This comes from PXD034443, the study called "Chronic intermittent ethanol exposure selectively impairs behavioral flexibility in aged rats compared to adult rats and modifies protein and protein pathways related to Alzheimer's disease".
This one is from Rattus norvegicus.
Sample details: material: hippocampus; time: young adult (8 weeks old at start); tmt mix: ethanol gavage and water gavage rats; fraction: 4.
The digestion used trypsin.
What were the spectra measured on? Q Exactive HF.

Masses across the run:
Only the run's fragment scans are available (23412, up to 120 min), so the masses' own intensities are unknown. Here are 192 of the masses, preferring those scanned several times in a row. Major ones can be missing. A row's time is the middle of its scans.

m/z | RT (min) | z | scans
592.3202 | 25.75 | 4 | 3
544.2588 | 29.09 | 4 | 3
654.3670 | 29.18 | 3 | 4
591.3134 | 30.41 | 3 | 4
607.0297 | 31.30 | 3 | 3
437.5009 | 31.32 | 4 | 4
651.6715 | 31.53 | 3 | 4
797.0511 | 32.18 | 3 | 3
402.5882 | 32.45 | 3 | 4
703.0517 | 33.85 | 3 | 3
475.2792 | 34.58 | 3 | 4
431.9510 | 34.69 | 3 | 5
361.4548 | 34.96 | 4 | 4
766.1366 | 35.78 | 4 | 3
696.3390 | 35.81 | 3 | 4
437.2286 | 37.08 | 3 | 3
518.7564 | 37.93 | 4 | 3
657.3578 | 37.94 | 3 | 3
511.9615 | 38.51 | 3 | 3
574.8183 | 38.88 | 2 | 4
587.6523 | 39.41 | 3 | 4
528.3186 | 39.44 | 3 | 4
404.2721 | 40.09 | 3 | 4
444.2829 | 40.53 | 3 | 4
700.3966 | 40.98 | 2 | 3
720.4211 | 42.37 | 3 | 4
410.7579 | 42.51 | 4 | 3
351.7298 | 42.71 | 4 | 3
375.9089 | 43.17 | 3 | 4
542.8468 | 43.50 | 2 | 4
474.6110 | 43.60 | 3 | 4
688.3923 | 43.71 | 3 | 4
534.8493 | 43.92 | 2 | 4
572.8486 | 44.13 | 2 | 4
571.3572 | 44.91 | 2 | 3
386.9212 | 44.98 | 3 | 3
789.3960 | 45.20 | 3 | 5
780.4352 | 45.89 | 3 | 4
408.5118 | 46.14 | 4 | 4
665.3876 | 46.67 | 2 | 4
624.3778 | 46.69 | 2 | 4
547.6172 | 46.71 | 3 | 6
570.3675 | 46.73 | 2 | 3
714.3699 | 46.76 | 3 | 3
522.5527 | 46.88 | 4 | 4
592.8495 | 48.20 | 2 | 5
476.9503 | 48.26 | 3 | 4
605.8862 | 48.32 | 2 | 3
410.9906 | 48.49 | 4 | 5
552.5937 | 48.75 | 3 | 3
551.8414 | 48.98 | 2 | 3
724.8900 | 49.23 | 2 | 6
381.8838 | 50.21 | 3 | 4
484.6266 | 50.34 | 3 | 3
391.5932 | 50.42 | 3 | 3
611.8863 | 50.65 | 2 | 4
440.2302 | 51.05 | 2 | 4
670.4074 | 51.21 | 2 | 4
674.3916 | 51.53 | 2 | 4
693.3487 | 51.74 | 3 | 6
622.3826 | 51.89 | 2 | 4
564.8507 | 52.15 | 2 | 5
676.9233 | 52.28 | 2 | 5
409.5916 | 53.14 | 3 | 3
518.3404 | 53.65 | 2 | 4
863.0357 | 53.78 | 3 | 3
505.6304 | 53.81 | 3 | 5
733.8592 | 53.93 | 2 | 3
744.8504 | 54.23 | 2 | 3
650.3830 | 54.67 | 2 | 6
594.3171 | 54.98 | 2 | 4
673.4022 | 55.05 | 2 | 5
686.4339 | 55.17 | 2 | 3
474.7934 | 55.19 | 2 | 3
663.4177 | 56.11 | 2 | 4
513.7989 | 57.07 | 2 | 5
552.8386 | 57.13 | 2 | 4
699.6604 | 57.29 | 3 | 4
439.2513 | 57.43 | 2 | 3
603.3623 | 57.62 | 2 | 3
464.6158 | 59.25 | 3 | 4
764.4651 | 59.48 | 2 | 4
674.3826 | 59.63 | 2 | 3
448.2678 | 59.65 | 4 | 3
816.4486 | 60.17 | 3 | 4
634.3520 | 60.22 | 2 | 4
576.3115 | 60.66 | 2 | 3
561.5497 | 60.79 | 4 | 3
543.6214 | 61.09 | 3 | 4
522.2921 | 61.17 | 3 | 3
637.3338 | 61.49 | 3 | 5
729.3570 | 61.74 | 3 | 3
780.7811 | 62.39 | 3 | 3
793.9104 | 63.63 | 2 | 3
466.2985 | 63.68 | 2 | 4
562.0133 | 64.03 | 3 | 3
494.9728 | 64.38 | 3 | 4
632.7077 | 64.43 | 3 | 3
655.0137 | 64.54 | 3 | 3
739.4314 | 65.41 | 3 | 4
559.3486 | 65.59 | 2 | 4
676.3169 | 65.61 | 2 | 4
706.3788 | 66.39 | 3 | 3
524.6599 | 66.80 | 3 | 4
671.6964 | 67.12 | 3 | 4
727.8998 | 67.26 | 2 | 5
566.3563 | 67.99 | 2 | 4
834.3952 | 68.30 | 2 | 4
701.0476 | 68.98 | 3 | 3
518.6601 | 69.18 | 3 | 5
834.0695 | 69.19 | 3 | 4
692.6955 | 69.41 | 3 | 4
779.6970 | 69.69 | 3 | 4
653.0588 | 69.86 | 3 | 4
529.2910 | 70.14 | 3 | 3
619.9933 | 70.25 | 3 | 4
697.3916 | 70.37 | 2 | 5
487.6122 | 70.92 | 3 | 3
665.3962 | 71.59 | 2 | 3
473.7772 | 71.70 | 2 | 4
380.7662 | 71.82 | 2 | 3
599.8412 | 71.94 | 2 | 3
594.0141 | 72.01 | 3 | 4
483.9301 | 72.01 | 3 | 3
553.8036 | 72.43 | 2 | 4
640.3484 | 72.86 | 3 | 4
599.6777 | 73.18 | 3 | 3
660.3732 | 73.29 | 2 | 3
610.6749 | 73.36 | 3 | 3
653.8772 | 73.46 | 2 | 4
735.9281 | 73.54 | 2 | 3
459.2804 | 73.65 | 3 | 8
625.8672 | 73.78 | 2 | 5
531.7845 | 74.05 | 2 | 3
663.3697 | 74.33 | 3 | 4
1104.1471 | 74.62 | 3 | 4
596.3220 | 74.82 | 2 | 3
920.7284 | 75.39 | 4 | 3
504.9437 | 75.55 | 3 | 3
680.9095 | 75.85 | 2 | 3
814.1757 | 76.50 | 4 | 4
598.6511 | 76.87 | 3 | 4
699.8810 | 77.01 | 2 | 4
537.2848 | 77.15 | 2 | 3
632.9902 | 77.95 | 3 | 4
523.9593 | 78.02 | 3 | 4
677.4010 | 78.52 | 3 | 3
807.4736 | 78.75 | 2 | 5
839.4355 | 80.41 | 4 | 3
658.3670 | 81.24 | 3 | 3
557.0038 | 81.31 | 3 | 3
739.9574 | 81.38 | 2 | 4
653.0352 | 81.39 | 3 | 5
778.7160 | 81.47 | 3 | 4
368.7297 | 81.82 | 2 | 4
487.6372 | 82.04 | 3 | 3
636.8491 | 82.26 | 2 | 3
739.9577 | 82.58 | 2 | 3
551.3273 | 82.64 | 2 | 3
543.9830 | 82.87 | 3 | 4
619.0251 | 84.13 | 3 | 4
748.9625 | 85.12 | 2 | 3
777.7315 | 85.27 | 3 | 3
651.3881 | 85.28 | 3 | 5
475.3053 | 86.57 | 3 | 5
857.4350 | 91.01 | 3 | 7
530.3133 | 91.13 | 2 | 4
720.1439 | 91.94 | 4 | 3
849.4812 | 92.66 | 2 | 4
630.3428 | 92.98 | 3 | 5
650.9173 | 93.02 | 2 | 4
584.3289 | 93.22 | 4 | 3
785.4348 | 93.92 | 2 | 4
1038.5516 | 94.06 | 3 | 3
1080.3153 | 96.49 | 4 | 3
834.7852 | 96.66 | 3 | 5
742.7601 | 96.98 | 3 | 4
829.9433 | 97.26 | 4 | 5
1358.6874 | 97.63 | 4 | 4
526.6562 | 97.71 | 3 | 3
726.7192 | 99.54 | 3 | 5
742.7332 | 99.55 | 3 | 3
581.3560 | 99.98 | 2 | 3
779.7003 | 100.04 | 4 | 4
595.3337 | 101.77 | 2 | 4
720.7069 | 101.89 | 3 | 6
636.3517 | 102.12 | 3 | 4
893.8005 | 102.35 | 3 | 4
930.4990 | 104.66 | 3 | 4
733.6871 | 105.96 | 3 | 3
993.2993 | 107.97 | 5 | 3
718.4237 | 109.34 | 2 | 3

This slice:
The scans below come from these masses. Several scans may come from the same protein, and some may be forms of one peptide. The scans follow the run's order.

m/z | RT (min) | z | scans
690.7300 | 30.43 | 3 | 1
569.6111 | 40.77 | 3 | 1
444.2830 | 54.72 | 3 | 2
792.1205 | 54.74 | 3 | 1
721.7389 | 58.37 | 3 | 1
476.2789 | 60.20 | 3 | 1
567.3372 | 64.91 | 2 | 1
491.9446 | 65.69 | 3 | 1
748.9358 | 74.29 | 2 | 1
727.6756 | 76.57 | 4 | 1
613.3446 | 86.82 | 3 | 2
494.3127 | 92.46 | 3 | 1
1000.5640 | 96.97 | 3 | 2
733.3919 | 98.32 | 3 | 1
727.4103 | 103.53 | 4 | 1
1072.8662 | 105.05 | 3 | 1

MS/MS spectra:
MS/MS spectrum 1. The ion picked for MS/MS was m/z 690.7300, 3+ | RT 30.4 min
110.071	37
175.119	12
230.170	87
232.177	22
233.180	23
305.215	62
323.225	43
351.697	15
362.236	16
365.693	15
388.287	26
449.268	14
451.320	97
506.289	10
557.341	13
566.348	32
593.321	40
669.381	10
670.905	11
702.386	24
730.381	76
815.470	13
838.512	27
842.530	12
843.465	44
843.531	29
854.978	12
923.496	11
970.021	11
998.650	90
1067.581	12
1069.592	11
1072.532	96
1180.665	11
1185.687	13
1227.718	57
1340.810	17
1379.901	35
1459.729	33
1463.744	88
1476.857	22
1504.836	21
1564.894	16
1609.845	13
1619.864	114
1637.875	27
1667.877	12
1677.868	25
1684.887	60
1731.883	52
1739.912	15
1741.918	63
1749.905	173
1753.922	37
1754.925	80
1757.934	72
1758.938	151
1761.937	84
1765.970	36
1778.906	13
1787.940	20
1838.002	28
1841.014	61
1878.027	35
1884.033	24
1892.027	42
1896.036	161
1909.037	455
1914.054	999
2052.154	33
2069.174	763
Plausible peptides: {"(tmtpro)-GSGSHLNDK(tmtpro)DK(tmtpro)": 0.99}
Peak identities: 451.320 y1, 566.348 y2, 998.650 y3, 557.341 y4^2+, 1227.718 y5, 1340.810 y6, 670.905 y6^2+, 1564.894 y8, 854.978 y10^2+, 362.236 b1, 449.268 b2, 506.289 b3, 593.321 b4, 730.381 b5, 365.693 b5^2+, 843.465 b6, 1072.532 b8, 1504.836 b9, 1619.864 b10, 702.386 a5, 815.470 a6, 110.071 Imm-H, 305.215 cleaved tag

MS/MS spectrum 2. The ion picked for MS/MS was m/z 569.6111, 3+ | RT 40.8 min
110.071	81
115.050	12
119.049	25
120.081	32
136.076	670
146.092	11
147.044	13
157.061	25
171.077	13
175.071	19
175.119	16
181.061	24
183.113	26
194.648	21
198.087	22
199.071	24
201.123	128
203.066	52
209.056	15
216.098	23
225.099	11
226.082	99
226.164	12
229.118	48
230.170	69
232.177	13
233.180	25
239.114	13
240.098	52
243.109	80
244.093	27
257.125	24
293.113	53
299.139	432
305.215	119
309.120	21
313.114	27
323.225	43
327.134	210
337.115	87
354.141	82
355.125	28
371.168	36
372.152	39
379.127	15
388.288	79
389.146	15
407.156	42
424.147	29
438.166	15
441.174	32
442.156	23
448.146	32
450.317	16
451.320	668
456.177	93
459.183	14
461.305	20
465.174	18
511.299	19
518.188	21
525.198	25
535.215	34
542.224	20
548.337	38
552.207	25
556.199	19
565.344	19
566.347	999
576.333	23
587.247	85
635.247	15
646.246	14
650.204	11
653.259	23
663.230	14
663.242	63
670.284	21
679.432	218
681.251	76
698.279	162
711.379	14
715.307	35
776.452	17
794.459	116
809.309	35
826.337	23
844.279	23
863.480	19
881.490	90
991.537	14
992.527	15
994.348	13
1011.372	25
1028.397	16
Plausible peptides: {"YYENQQSDLDK(tmtpro)": 0.99}
Peak identities: 451.320 y1, 226.164 y1^2+, 566.347 y2, 679.432 y3, 794.459 y4, 881.490 y5, 327.134 b2, 456.177 b3, 698.279 b5, 826.337 b6, 1028.397 b8, 548.337 y2-18, 776.452 y4-18, 863.480 y5-18, 991.537 y6-18, 992.527 y6-17, 309.120 b2-18, 438.166 b3-18, 552.207 b4-18, 681.251 b5-17, 809.309 b6-17, 1011.372 b8-17, 299.139 a2, 670.284 a5, 175.071 int. SD-28, 198.087 int. QS-18, 201.123 int. DL-28, 203.066 int. SD, 216.098 int. QS, 226.082 int. EN-18, 229.118 int. DL, 243.109 int. NQ, 244.093 int. EN, 257.125 int. QQ, 293.113 int. YE, 354.141 int. ENQ-18, 371.168 int. NQQ, 372.152 int. ENQ, 389.146 int. YEN-18, 407.156 int. YEN, 459.183 int. QQSD, 535.215 int. YENQ, 136.076 Imm-Y, 305.215 cleaved tag

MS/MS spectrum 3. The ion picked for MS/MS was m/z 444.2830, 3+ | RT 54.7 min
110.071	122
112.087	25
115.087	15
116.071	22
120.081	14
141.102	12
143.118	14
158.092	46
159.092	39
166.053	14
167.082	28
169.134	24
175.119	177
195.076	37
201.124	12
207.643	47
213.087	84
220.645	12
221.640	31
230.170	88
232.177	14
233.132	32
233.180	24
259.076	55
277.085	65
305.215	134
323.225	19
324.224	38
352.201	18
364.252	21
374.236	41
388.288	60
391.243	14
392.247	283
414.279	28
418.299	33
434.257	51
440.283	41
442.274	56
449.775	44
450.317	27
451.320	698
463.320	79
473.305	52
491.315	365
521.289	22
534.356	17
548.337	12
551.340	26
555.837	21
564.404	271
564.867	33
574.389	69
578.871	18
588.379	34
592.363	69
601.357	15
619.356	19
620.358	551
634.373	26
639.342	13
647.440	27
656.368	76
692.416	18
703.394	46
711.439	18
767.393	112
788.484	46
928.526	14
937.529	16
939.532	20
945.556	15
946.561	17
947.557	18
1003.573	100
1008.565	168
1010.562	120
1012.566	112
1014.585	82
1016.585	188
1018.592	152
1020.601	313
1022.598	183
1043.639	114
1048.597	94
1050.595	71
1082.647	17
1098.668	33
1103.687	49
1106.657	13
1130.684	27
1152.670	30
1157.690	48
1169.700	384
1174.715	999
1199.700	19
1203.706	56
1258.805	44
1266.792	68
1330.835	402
Plausible peptides: no confident match

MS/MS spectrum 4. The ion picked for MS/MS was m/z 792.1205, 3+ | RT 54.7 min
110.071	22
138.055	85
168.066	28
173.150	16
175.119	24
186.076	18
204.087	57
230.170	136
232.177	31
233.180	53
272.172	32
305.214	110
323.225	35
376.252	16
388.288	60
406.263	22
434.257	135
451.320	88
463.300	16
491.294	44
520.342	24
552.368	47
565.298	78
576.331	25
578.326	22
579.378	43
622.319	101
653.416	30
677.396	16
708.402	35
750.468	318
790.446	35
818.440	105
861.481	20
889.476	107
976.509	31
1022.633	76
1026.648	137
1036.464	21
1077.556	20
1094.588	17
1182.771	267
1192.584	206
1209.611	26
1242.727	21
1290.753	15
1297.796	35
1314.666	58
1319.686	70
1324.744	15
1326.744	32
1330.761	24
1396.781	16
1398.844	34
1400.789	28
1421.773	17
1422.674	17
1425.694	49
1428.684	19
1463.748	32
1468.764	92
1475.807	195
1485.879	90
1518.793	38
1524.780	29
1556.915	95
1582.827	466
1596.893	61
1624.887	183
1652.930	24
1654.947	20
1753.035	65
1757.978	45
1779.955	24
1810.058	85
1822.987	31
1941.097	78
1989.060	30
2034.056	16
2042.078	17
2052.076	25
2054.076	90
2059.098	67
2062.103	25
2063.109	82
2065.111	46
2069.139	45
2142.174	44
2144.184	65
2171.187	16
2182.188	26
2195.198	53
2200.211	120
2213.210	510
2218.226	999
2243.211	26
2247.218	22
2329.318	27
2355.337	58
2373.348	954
Plausible peptides: {"(tmtpro)-EMGPVASTDK(tmtpro)PTTK(tmtpro)": 0.99}
Peak identities: 451.320 y1, 552.368 y2, 653.416 y3, 750.468 y4, 1182.771 y5, 1297.796 y6, 1398.844 y7, 1485.879 y8, 1556.915 y9, 1753.035 y11, 1810.058 y12, 1941.097 y13, 434.257 b1, 565.298 b2, 622.319 b3, 818.440 b5, 889.476 b6, 976.509 b7, 1077.556 b8, 1192.584 b9, 1624.887 b10, 861.481 b11^2+, 1822.987 b12, 406.263 a1, 790.446 a5, 1596.893 a10, 305.214 cleaved tag

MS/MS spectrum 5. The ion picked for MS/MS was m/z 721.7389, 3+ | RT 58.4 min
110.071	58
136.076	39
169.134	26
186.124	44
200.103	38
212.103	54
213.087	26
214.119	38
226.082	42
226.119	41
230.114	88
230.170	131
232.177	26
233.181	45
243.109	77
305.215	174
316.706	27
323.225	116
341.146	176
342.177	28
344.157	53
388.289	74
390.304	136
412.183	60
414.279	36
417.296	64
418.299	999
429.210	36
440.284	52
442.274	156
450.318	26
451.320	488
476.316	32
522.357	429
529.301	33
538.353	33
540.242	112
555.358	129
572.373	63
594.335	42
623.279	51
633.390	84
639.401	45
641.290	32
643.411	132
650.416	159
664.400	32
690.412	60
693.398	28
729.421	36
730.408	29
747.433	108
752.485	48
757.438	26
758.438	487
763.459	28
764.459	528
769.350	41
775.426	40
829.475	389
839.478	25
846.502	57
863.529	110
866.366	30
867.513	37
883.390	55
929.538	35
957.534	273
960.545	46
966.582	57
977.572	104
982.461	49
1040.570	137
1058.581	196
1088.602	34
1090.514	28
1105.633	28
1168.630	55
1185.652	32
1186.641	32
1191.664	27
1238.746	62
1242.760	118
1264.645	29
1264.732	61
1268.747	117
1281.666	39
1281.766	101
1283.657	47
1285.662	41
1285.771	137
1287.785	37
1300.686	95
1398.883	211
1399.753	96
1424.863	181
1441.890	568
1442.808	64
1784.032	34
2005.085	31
Plausible peptides: {"(tmtpro)-IPGADAQTQNVNQAK(tmtpro)": 0.99}
Peak identities: 451.320 y1, 522.357 y2, 650.416 y3, 764.459 y4, 863.529 y5, 977.572 y6, 1105.633 y7, 418.299 b1, 572.373 b3, 643.411 b4, 758.438 b5, 829.475 b6, 957.534 b7, 1058.581 b8, 1186.641 b9, 1300.686 b10, 1399.753 b11, 633.390 y3-17, 747.433 y4-17, 846.502 y5-17, 960.545 y6-17, 1088.602 y7-17, 1040.570 b8-18, 1168.630 b9-18, 1283.657 b10-17, 390.304 a1, 929.538 a7, 186.124 int. NV-28, 200.103 int. AQ, 212.103 int. QT-18, 214.119 int. NV, 226.119 int. PGA, 230.114 int. QT, 243.109 int. QN, 341.146 int. PGAD, 342.177 int. QNV, 344.157 int. TQN, 412.183 int. PGADA, 429.210 int. AQTQ, 540.242 int. PGADAQ, 305.215 cleaved tag

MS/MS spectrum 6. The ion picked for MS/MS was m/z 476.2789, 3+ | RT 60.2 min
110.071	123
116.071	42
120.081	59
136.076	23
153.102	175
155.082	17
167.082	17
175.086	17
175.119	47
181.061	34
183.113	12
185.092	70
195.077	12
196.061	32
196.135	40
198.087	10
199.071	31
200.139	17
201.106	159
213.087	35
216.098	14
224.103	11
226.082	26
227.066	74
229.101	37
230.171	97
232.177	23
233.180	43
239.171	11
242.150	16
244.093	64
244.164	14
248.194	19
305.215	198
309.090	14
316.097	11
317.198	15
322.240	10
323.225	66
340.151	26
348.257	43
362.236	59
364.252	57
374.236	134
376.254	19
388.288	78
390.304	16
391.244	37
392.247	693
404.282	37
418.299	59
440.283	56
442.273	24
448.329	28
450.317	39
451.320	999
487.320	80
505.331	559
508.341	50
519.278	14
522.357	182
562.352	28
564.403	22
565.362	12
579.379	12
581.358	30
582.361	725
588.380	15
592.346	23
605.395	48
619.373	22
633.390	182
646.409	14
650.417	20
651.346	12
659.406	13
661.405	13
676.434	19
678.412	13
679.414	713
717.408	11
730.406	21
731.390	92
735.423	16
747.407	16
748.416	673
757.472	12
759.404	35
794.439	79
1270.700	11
Plausible peptides: {"(tmtpro)-SLQDPMK(tmtpro)": 0.99}
Peak identities: 451.320 y1, 582.361 y2, 679.414 y3, 794.439 y4, 392.247 b1, 505.331 b2, 633.390 b3, 748.416 b4, 661.405 y3-18, 487.320 b2-18, 730.406 b4-18, 731.390 b4-17, 364.252 a1, 605.395 a3, 185.092 int. DP-28, 201.106 int. PM-28, 213.087 int. DP, 216.098 int. QD-28, 229.101 int. PM, 242.150 int. LQ, 244.093 int. QD, 305.215 cleaved tag

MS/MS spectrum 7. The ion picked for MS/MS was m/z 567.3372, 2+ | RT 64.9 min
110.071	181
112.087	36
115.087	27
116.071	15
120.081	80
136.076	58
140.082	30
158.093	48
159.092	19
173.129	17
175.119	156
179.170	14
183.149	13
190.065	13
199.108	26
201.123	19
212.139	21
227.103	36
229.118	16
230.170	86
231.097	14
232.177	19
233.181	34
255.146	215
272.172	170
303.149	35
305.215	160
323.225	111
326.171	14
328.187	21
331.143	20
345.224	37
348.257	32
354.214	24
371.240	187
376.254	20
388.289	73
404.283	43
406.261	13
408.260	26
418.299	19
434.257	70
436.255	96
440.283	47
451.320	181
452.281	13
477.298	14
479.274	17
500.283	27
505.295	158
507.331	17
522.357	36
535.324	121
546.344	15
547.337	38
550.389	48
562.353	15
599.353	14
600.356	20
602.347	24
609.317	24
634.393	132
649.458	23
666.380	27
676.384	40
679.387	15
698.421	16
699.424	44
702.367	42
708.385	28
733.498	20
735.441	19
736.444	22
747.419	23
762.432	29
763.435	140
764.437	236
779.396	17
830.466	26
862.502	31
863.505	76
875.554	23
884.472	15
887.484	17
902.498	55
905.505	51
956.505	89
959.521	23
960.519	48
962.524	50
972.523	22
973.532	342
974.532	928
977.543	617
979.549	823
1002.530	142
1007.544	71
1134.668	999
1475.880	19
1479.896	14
Plausible peptides: {"(tmtpro)-MVVEVPR": 0.99}
Peak identities: 175.119 y1, 272.172 y2, 371.240 y3, 500.283 y4, 599.353 y5, 698.421 y6, 436.255 b1, 535.324 b2, 634.393 b3, 763.435 b4, 862.502 b5, 158.093 y1-17, 255.146 y2-17, 354.214 y3-17, 408.260 a1, 507.331 a2, 735.441 a4, 112.087 Imm-R-17, 305.215 cleaved tag

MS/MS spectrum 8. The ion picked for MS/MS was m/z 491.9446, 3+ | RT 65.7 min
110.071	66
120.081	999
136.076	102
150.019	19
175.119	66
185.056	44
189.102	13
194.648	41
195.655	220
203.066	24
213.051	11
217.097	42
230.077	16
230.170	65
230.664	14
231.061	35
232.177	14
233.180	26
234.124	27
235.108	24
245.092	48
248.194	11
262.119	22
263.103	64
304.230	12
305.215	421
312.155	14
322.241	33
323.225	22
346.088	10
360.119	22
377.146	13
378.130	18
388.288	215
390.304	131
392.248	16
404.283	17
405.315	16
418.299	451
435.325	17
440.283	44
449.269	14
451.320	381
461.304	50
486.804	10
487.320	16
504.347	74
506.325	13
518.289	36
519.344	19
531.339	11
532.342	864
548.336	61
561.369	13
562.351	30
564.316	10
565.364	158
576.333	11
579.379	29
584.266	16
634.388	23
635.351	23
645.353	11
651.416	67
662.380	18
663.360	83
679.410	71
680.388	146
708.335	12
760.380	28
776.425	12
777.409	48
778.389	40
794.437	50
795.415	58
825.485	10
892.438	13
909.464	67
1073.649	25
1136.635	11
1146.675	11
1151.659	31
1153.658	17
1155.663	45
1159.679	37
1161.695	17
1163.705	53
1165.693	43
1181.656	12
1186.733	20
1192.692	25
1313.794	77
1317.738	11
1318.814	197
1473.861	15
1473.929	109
Plausible peptides: {"(tmtpro)-INFDDNK(tmtpro)": 0.99}
Peak identities: 451.320 y1, 565.364 y2, 680.388 y3, 795.415 y4, 418.299 b1, 532.342 b2, 679.410 b3, 794.437 b4, 909.464 b5, 548.336 y2-17, 663.360 y3-17, 778.389 y4-17, 662.380 b3-17, 776.425 b4-18, 777.409 b4-17, 892.438 b5-17, 390.304 a1, 504.347 a2, 651.416 a3, 203.066 int. DD-28, 230.077 int. DN, 231.061 int. DD, 234.124 int. NF-28, 235.108 int. FD-28, 262.119 int. NF, 263.103 int. FD, 377.146 int. NFD, 378.130 int. FDD, 120.081 Imm-F, 305.215 cleaved tag

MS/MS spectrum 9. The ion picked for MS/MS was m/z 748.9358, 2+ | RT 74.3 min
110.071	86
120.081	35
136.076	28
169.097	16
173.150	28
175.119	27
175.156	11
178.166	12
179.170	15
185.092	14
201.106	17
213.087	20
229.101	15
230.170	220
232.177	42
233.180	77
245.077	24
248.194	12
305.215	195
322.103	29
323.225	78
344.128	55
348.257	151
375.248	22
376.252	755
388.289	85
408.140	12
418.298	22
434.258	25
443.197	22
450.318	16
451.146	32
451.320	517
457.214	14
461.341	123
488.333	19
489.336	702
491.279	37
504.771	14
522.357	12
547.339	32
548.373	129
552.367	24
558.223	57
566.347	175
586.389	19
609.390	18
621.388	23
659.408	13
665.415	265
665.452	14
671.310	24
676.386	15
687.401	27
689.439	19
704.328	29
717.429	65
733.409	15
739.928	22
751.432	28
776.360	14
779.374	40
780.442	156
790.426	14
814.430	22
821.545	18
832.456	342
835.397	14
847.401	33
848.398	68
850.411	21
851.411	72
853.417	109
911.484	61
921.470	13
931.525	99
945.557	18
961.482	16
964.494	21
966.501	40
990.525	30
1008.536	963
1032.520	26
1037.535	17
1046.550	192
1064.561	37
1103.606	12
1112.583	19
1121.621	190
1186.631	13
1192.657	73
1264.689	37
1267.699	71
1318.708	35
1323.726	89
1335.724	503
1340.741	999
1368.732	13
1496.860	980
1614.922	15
Plausible peptides: {"(tmtpro)-ALPMDVDK(tmtpro)": 0.99}
Peak identities: 451.320 y1, 566.347 y2, 665.415 y3, 780.442 y4, 911.484 y5, 1008.536 y6, 504.771 y6^2+, 1121.621 y7, 376.252 b1, 489.336 b2, 586.389 b3, 717.429 b4, 832.456 b5, 931.525 b6, 1046.550 b7, 990.525 y6-18, 1103.606 y7-18, 348.257 a1, 461.341 a2, 689.439 a4, 739.928 precursor-18^2+, 1496.860 precursor, 201.106 int. PM-28, 229.101 int. PM, 344.128 int. PMD, 443.197 int. PMDV, 457.214 int. LPMD, 558.223 int. PMDVD, 305.215 cleaved tag

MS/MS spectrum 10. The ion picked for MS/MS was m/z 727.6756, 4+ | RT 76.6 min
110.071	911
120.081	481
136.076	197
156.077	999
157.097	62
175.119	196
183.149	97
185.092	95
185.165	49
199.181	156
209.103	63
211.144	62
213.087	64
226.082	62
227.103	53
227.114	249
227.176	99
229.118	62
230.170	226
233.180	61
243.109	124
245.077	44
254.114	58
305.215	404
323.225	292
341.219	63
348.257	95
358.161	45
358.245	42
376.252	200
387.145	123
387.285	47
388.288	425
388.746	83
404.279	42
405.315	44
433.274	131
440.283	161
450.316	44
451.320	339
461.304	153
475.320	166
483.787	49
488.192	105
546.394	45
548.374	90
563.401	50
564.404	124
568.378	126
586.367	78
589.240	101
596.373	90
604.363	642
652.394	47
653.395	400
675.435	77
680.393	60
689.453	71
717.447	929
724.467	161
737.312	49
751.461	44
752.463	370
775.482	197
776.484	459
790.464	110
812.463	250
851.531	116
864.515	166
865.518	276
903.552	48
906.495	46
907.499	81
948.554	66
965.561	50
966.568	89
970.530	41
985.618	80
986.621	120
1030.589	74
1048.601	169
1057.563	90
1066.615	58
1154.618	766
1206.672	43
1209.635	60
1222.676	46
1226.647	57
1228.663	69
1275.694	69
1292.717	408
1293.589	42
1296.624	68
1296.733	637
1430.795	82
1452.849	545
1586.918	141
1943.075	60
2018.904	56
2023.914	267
Plausible peptides: {"K(tmtpro)YGVVLDEIK(tmtpro)PSSAPELQAVR": 0.85, "(tmtpro)-KYGVVLDEIK(tmtpro)PSSAPELQAVR": 0.10}
Peak identities under the best match: 175.119 y1, 586.367 y5, 812.463 y7, 970.530 y9, 1057.563 y10, 1154.618 y11, 1586.918 y12, 596.373 b2, 653.395 b3, 752.463 b4, 851.531 b5, 405.315 a1, 568.378 a2, 724.467 a4, 136.076 Imm-Y, 305.215 cleaved tag

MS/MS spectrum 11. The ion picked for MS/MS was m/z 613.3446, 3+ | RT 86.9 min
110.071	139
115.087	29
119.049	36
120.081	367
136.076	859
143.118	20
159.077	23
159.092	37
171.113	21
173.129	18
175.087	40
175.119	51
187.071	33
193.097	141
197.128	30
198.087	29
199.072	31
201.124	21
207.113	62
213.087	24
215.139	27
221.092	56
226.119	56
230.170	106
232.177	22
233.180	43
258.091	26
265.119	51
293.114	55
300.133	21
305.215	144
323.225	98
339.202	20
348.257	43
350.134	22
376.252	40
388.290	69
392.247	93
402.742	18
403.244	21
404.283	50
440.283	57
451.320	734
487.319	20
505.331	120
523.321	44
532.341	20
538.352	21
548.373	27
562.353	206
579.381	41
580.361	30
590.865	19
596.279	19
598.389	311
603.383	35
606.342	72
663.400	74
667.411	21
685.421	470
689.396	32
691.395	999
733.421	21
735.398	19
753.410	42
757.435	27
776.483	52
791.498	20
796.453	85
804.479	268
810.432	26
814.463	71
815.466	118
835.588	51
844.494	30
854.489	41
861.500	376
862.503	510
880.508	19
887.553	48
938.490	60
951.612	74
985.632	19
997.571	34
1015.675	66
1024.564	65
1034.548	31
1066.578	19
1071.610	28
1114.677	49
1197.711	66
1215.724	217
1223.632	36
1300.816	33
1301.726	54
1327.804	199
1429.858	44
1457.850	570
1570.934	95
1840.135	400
Plausible peptides: {"(tmtpro)-SLGELGYESFK(tmtpro)": 0.99}
Peak identities: 451.320 y1, 598.389 y2, 685.421 y3, 814.463 y4, 1034.548 y6, 392.247 b1, 505.331 b2, 562.353 b3, 691.395 b4, 804.479 b5, 861.500 b6, 1024.564 b7, 667.411 y3-18, 796.453 y4-18, 487.319 b2-18, 663.400 a4, 776.483 a5, 143.118 int. LG-28, 159.077 int. GE-28, 171.113 int. LG, 187.071 int. GE, 193.097 int. GY-28, 221.092 int. GY, 265.119 int. YE-28, 293.114 int. YE, 350.134 int. GYE, 120.081 Imm-F, 136.076 Imm-Y, 305.215 cleaved tag

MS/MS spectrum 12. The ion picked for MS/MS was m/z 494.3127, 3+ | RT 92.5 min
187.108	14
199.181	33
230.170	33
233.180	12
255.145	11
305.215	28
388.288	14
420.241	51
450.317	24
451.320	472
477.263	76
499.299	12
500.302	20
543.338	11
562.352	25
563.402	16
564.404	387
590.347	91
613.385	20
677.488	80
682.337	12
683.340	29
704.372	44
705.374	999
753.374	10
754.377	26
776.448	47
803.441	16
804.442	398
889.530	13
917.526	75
Plausible peptides: {"(tmtpro)-N(deam)GLDVLLK(tmtpro)": 0.99}
Peak identities: 451.320 y1, 564.404 y2, 677.488 y3, 420.241 b1, 477.263 b2, 590.347 b3, 705.374 b4, 804.442 b5, 917.526 b6, 562.352 a3, 776.448 a5, 889.530 a6, 305.215 cleaved tag

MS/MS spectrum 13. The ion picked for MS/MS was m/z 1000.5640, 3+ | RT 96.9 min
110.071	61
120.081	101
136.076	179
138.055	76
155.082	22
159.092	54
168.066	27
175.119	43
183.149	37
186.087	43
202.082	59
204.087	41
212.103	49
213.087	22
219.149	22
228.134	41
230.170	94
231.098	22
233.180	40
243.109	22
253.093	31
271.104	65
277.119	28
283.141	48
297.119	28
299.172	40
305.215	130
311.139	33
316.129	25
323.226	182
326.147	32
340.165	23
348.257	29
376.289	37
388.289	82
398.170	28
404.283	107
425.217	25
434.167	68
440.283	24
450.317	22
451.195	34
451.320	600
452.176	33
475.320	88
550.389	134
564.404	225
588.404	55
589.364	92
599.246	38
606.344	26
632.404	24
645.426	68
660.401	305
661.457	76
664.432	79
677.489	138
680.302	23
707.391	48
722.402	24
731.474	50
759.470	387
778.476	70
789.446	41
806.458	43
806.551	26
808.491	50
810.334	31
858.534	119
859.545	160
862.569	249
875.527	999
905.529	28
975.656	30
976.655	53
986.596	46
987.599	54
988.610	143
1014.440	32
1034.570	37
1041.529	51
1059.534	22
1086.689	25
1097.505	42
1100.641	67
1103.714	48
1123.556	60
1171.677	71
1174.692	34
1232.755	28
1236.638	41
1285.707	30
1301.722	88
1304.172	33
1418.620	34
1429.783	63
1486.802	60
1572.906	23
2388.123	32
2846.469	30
Plausible peptides: {"(tmtpro)-VANAVVQNAEQGPNAEQLGQLLK(tmtpro)": 0.99}
Peak identities: 451.320 y1, 564.404 y2, 677.489 y3, 862.569 y5, 975.656 y6, 1103.714 y7, 1232.755 y8, 404.283 b1, 475.320 b2, 589.364 b3, 660.401 b4, 759.470 b5, 858.534 b6, 986.596 b7, 1100.641 b8, 1171.677 b9, 1086.689 y7-17, 376.289 a1, 632.404 a4, 731.474 a5, 283.141 int. QGP, 299.172 int. QLG, 305.215 cleaved tag, 987.599 b7 iso1

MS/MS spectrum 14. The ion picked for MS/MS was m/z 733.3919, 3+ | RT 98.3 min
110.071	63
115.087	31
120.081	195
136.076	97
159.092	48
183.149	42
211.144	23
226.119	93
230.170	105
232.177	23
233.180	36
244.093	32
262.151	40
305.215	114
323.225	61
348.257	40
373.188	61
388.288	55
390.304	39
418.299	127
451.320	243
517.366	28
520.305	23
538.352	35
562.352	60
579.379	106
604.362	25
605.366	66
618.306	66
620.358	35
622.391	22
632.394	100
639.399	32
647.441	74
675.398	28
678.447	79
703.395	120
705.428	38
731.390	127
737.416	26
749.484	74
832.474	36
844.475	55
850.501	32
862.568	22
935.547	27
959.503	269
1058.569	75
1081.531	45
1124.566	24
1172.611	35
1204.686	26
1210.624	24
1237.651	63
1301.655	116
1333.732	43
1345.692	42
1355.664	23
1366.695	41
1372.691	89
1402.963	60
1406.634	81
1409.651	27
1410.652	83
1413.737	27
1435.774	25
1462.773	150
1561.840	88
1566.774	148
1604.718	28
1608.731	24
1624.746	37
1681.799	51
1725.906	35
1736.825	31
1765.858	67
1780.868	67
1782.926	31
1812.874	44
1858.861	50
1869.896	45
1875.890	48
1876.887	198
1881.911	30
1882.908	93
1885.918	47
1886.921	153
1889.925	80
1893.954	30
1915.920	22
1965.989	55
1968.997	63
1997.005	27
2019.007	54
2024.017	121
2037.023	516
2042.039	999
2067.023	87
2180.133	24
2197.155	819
Plausible peptides: no peptide assigned

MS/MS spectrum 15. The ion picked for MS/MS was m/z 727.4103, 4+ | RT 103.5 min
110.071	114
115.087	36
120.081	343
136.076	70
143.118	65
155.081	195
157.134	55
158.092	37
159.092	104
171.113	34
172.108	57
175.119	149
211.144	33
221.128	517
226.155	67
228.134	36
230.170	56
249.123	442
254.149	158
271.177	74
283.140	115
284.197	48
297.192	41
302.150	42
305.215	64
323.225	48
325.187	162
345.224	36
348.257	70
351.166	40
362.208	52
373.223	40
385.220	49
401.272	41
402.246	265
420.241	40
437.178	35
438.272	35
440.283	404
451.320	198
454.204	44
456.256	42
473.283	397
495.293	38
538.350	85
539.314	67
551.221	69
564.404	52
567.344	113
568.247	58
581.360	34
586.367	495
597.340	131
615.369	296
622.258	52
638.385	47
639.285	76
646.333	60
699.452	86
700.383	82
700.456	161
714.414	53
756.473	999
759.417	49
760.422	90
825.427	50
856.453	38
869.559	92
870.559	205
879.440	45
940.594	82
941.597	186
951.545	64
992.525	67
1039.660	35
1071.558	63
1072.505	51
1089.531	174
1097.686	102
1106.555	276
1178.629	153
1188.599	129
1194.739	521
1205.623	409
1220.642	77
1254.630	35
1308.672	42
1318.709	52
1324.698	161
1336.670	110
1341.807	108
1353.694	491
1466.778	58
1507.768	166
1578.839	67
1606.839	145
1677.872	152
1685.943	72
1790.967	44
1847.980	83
Plausible peptides: {"(tmtpro)-TFIPGQGNNAYVFPGVALGIIAGGIR": 0.90}
Peak identities: 175.119 y1, 345.224 y3, 402.246 y4, 473.283 y5, 586.367 y6, 699.452 y7, 756.473 y8, 869.559 y9, 940.594 y10, 1039.660 y11, 158.092 y1-17, 271.177 y2-17, 385.220 y4-17, 456.256 y5-17, 228.134 int. GVA, 254.149 int. PGV, 283.140 int. PGQ, 284.197 int. VAL, 302.150 int. FPG, 325.187 int. PGVA, 438.272 int. PGVAL, 454.204 int. PGQGN, 495.293 int. PGVALG, 568.247 int. PGQGNN, 120.081 Imm-F, 136.076 Imm-Y, 305.215 cleaved tag

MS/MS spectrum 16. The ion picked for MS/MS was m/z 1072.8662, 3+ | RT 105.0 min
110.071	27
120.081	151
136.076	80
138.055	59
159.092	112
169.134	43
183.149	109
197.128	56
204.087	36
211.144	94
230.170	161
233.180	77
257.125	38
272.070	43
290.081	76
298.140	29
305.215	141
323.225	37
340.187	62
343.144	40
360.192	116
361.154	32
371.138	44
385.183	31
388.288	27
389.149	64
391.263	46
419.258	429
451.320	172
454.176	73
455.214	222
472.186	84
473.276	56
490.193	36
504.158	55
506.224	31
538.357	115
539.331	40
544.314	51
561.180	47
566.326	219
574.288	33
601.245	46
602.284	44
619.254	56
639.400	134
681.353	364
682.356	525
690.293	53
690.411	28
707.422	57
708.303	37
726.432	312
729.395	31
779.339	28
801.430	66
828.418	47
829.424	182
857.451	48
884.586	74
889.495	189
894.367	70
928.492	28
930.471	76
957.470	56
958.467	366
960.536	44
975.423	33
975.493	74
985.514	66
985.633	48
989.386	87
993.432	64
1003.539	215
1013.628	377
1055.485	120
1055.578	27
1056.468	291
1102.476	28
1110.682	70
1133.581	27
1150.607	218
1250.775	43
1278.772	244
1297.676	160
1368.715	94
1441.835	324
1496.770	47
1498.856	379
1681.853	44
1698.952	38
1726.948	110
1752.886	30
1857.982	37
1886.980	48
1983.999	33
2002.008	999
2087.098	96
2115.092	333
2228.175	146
Plausible peptides: not identified

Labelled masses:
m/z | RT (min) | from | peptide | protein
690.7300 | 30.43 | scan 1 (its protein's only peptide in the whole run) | (tmtpro)-GSGSHLNDK(tmtpro)DK(tmtpro) | Bsg (rests on one peptide)
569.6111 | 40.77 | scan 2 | YYENQQSDLDK(tmtpro) | Me3
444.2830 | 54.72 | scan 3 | unknown | -
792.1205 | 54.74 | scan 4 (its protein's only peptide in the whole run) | (tmtpro)-EMGPVASTDK(tmtpro)PTTK(tmtpro) | Ptprt (rests on one peptide)
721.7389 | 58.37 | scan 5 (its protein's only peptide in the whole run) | (tmtpro)-IPGADAQTQNVNQAK(tmtpro) | Maged1 (rests on one peptide)
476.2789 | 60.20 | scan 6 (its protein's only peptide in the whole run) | (tmtpro)-SLQDPMK(tmtpro) | Ica1 (rests on one peptide)
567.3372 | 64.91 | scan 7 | (tmtpro)-MVVEVPR | Ppa1
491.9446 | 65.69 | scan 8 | (tmtpro)-INFDDNK(tmtpro) | Swap70
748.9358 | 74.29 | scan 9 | (tmtpro)-ALPMDVDK(tmtpro) | Ppa1
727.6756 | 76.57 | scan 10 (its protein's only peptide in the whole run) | K(tmtpro)YGVVLDEIK(tmtpro)PSSAPELQAVR (site uncertain) | Cope (rests on one peptide)
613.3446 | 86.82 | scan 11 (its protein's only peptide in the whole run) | (tmtpro)-SLGELGYESFK(tmtpro) | Ogfrl1 (rests on one peptide)
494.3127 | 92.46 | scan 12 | (tmtpro)-N(deam)GLDVLLK(tmtpro) | Slc25a11
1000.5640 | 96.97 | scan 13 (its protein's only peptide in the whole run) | (tmtpro)-VANAVVQNAEQGPNAEQLGQLLK(tmtpro) | Ppp6r1 (rests on one peptide)
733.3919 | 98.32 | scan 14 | unknown | -
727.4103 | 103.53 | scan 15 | (tmtpro)-TFIPGQGNNAYVFPGVALGIIAGGIR | Me3
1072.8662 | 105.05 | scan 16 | unknown | -

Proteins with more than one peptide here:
- Scans 2 and 15: 2 peptides of Malic enzyme (Me3, A0A0G2K4C6). These scans cover residues 96-106 and 535-560 of its 658 residues.
- Scans 7 and 9: 2 peptides of inorganic diphosphatase (Ppa1, Q499R7). These scans cover residues 88-94 and 317-324 of its 331 residues.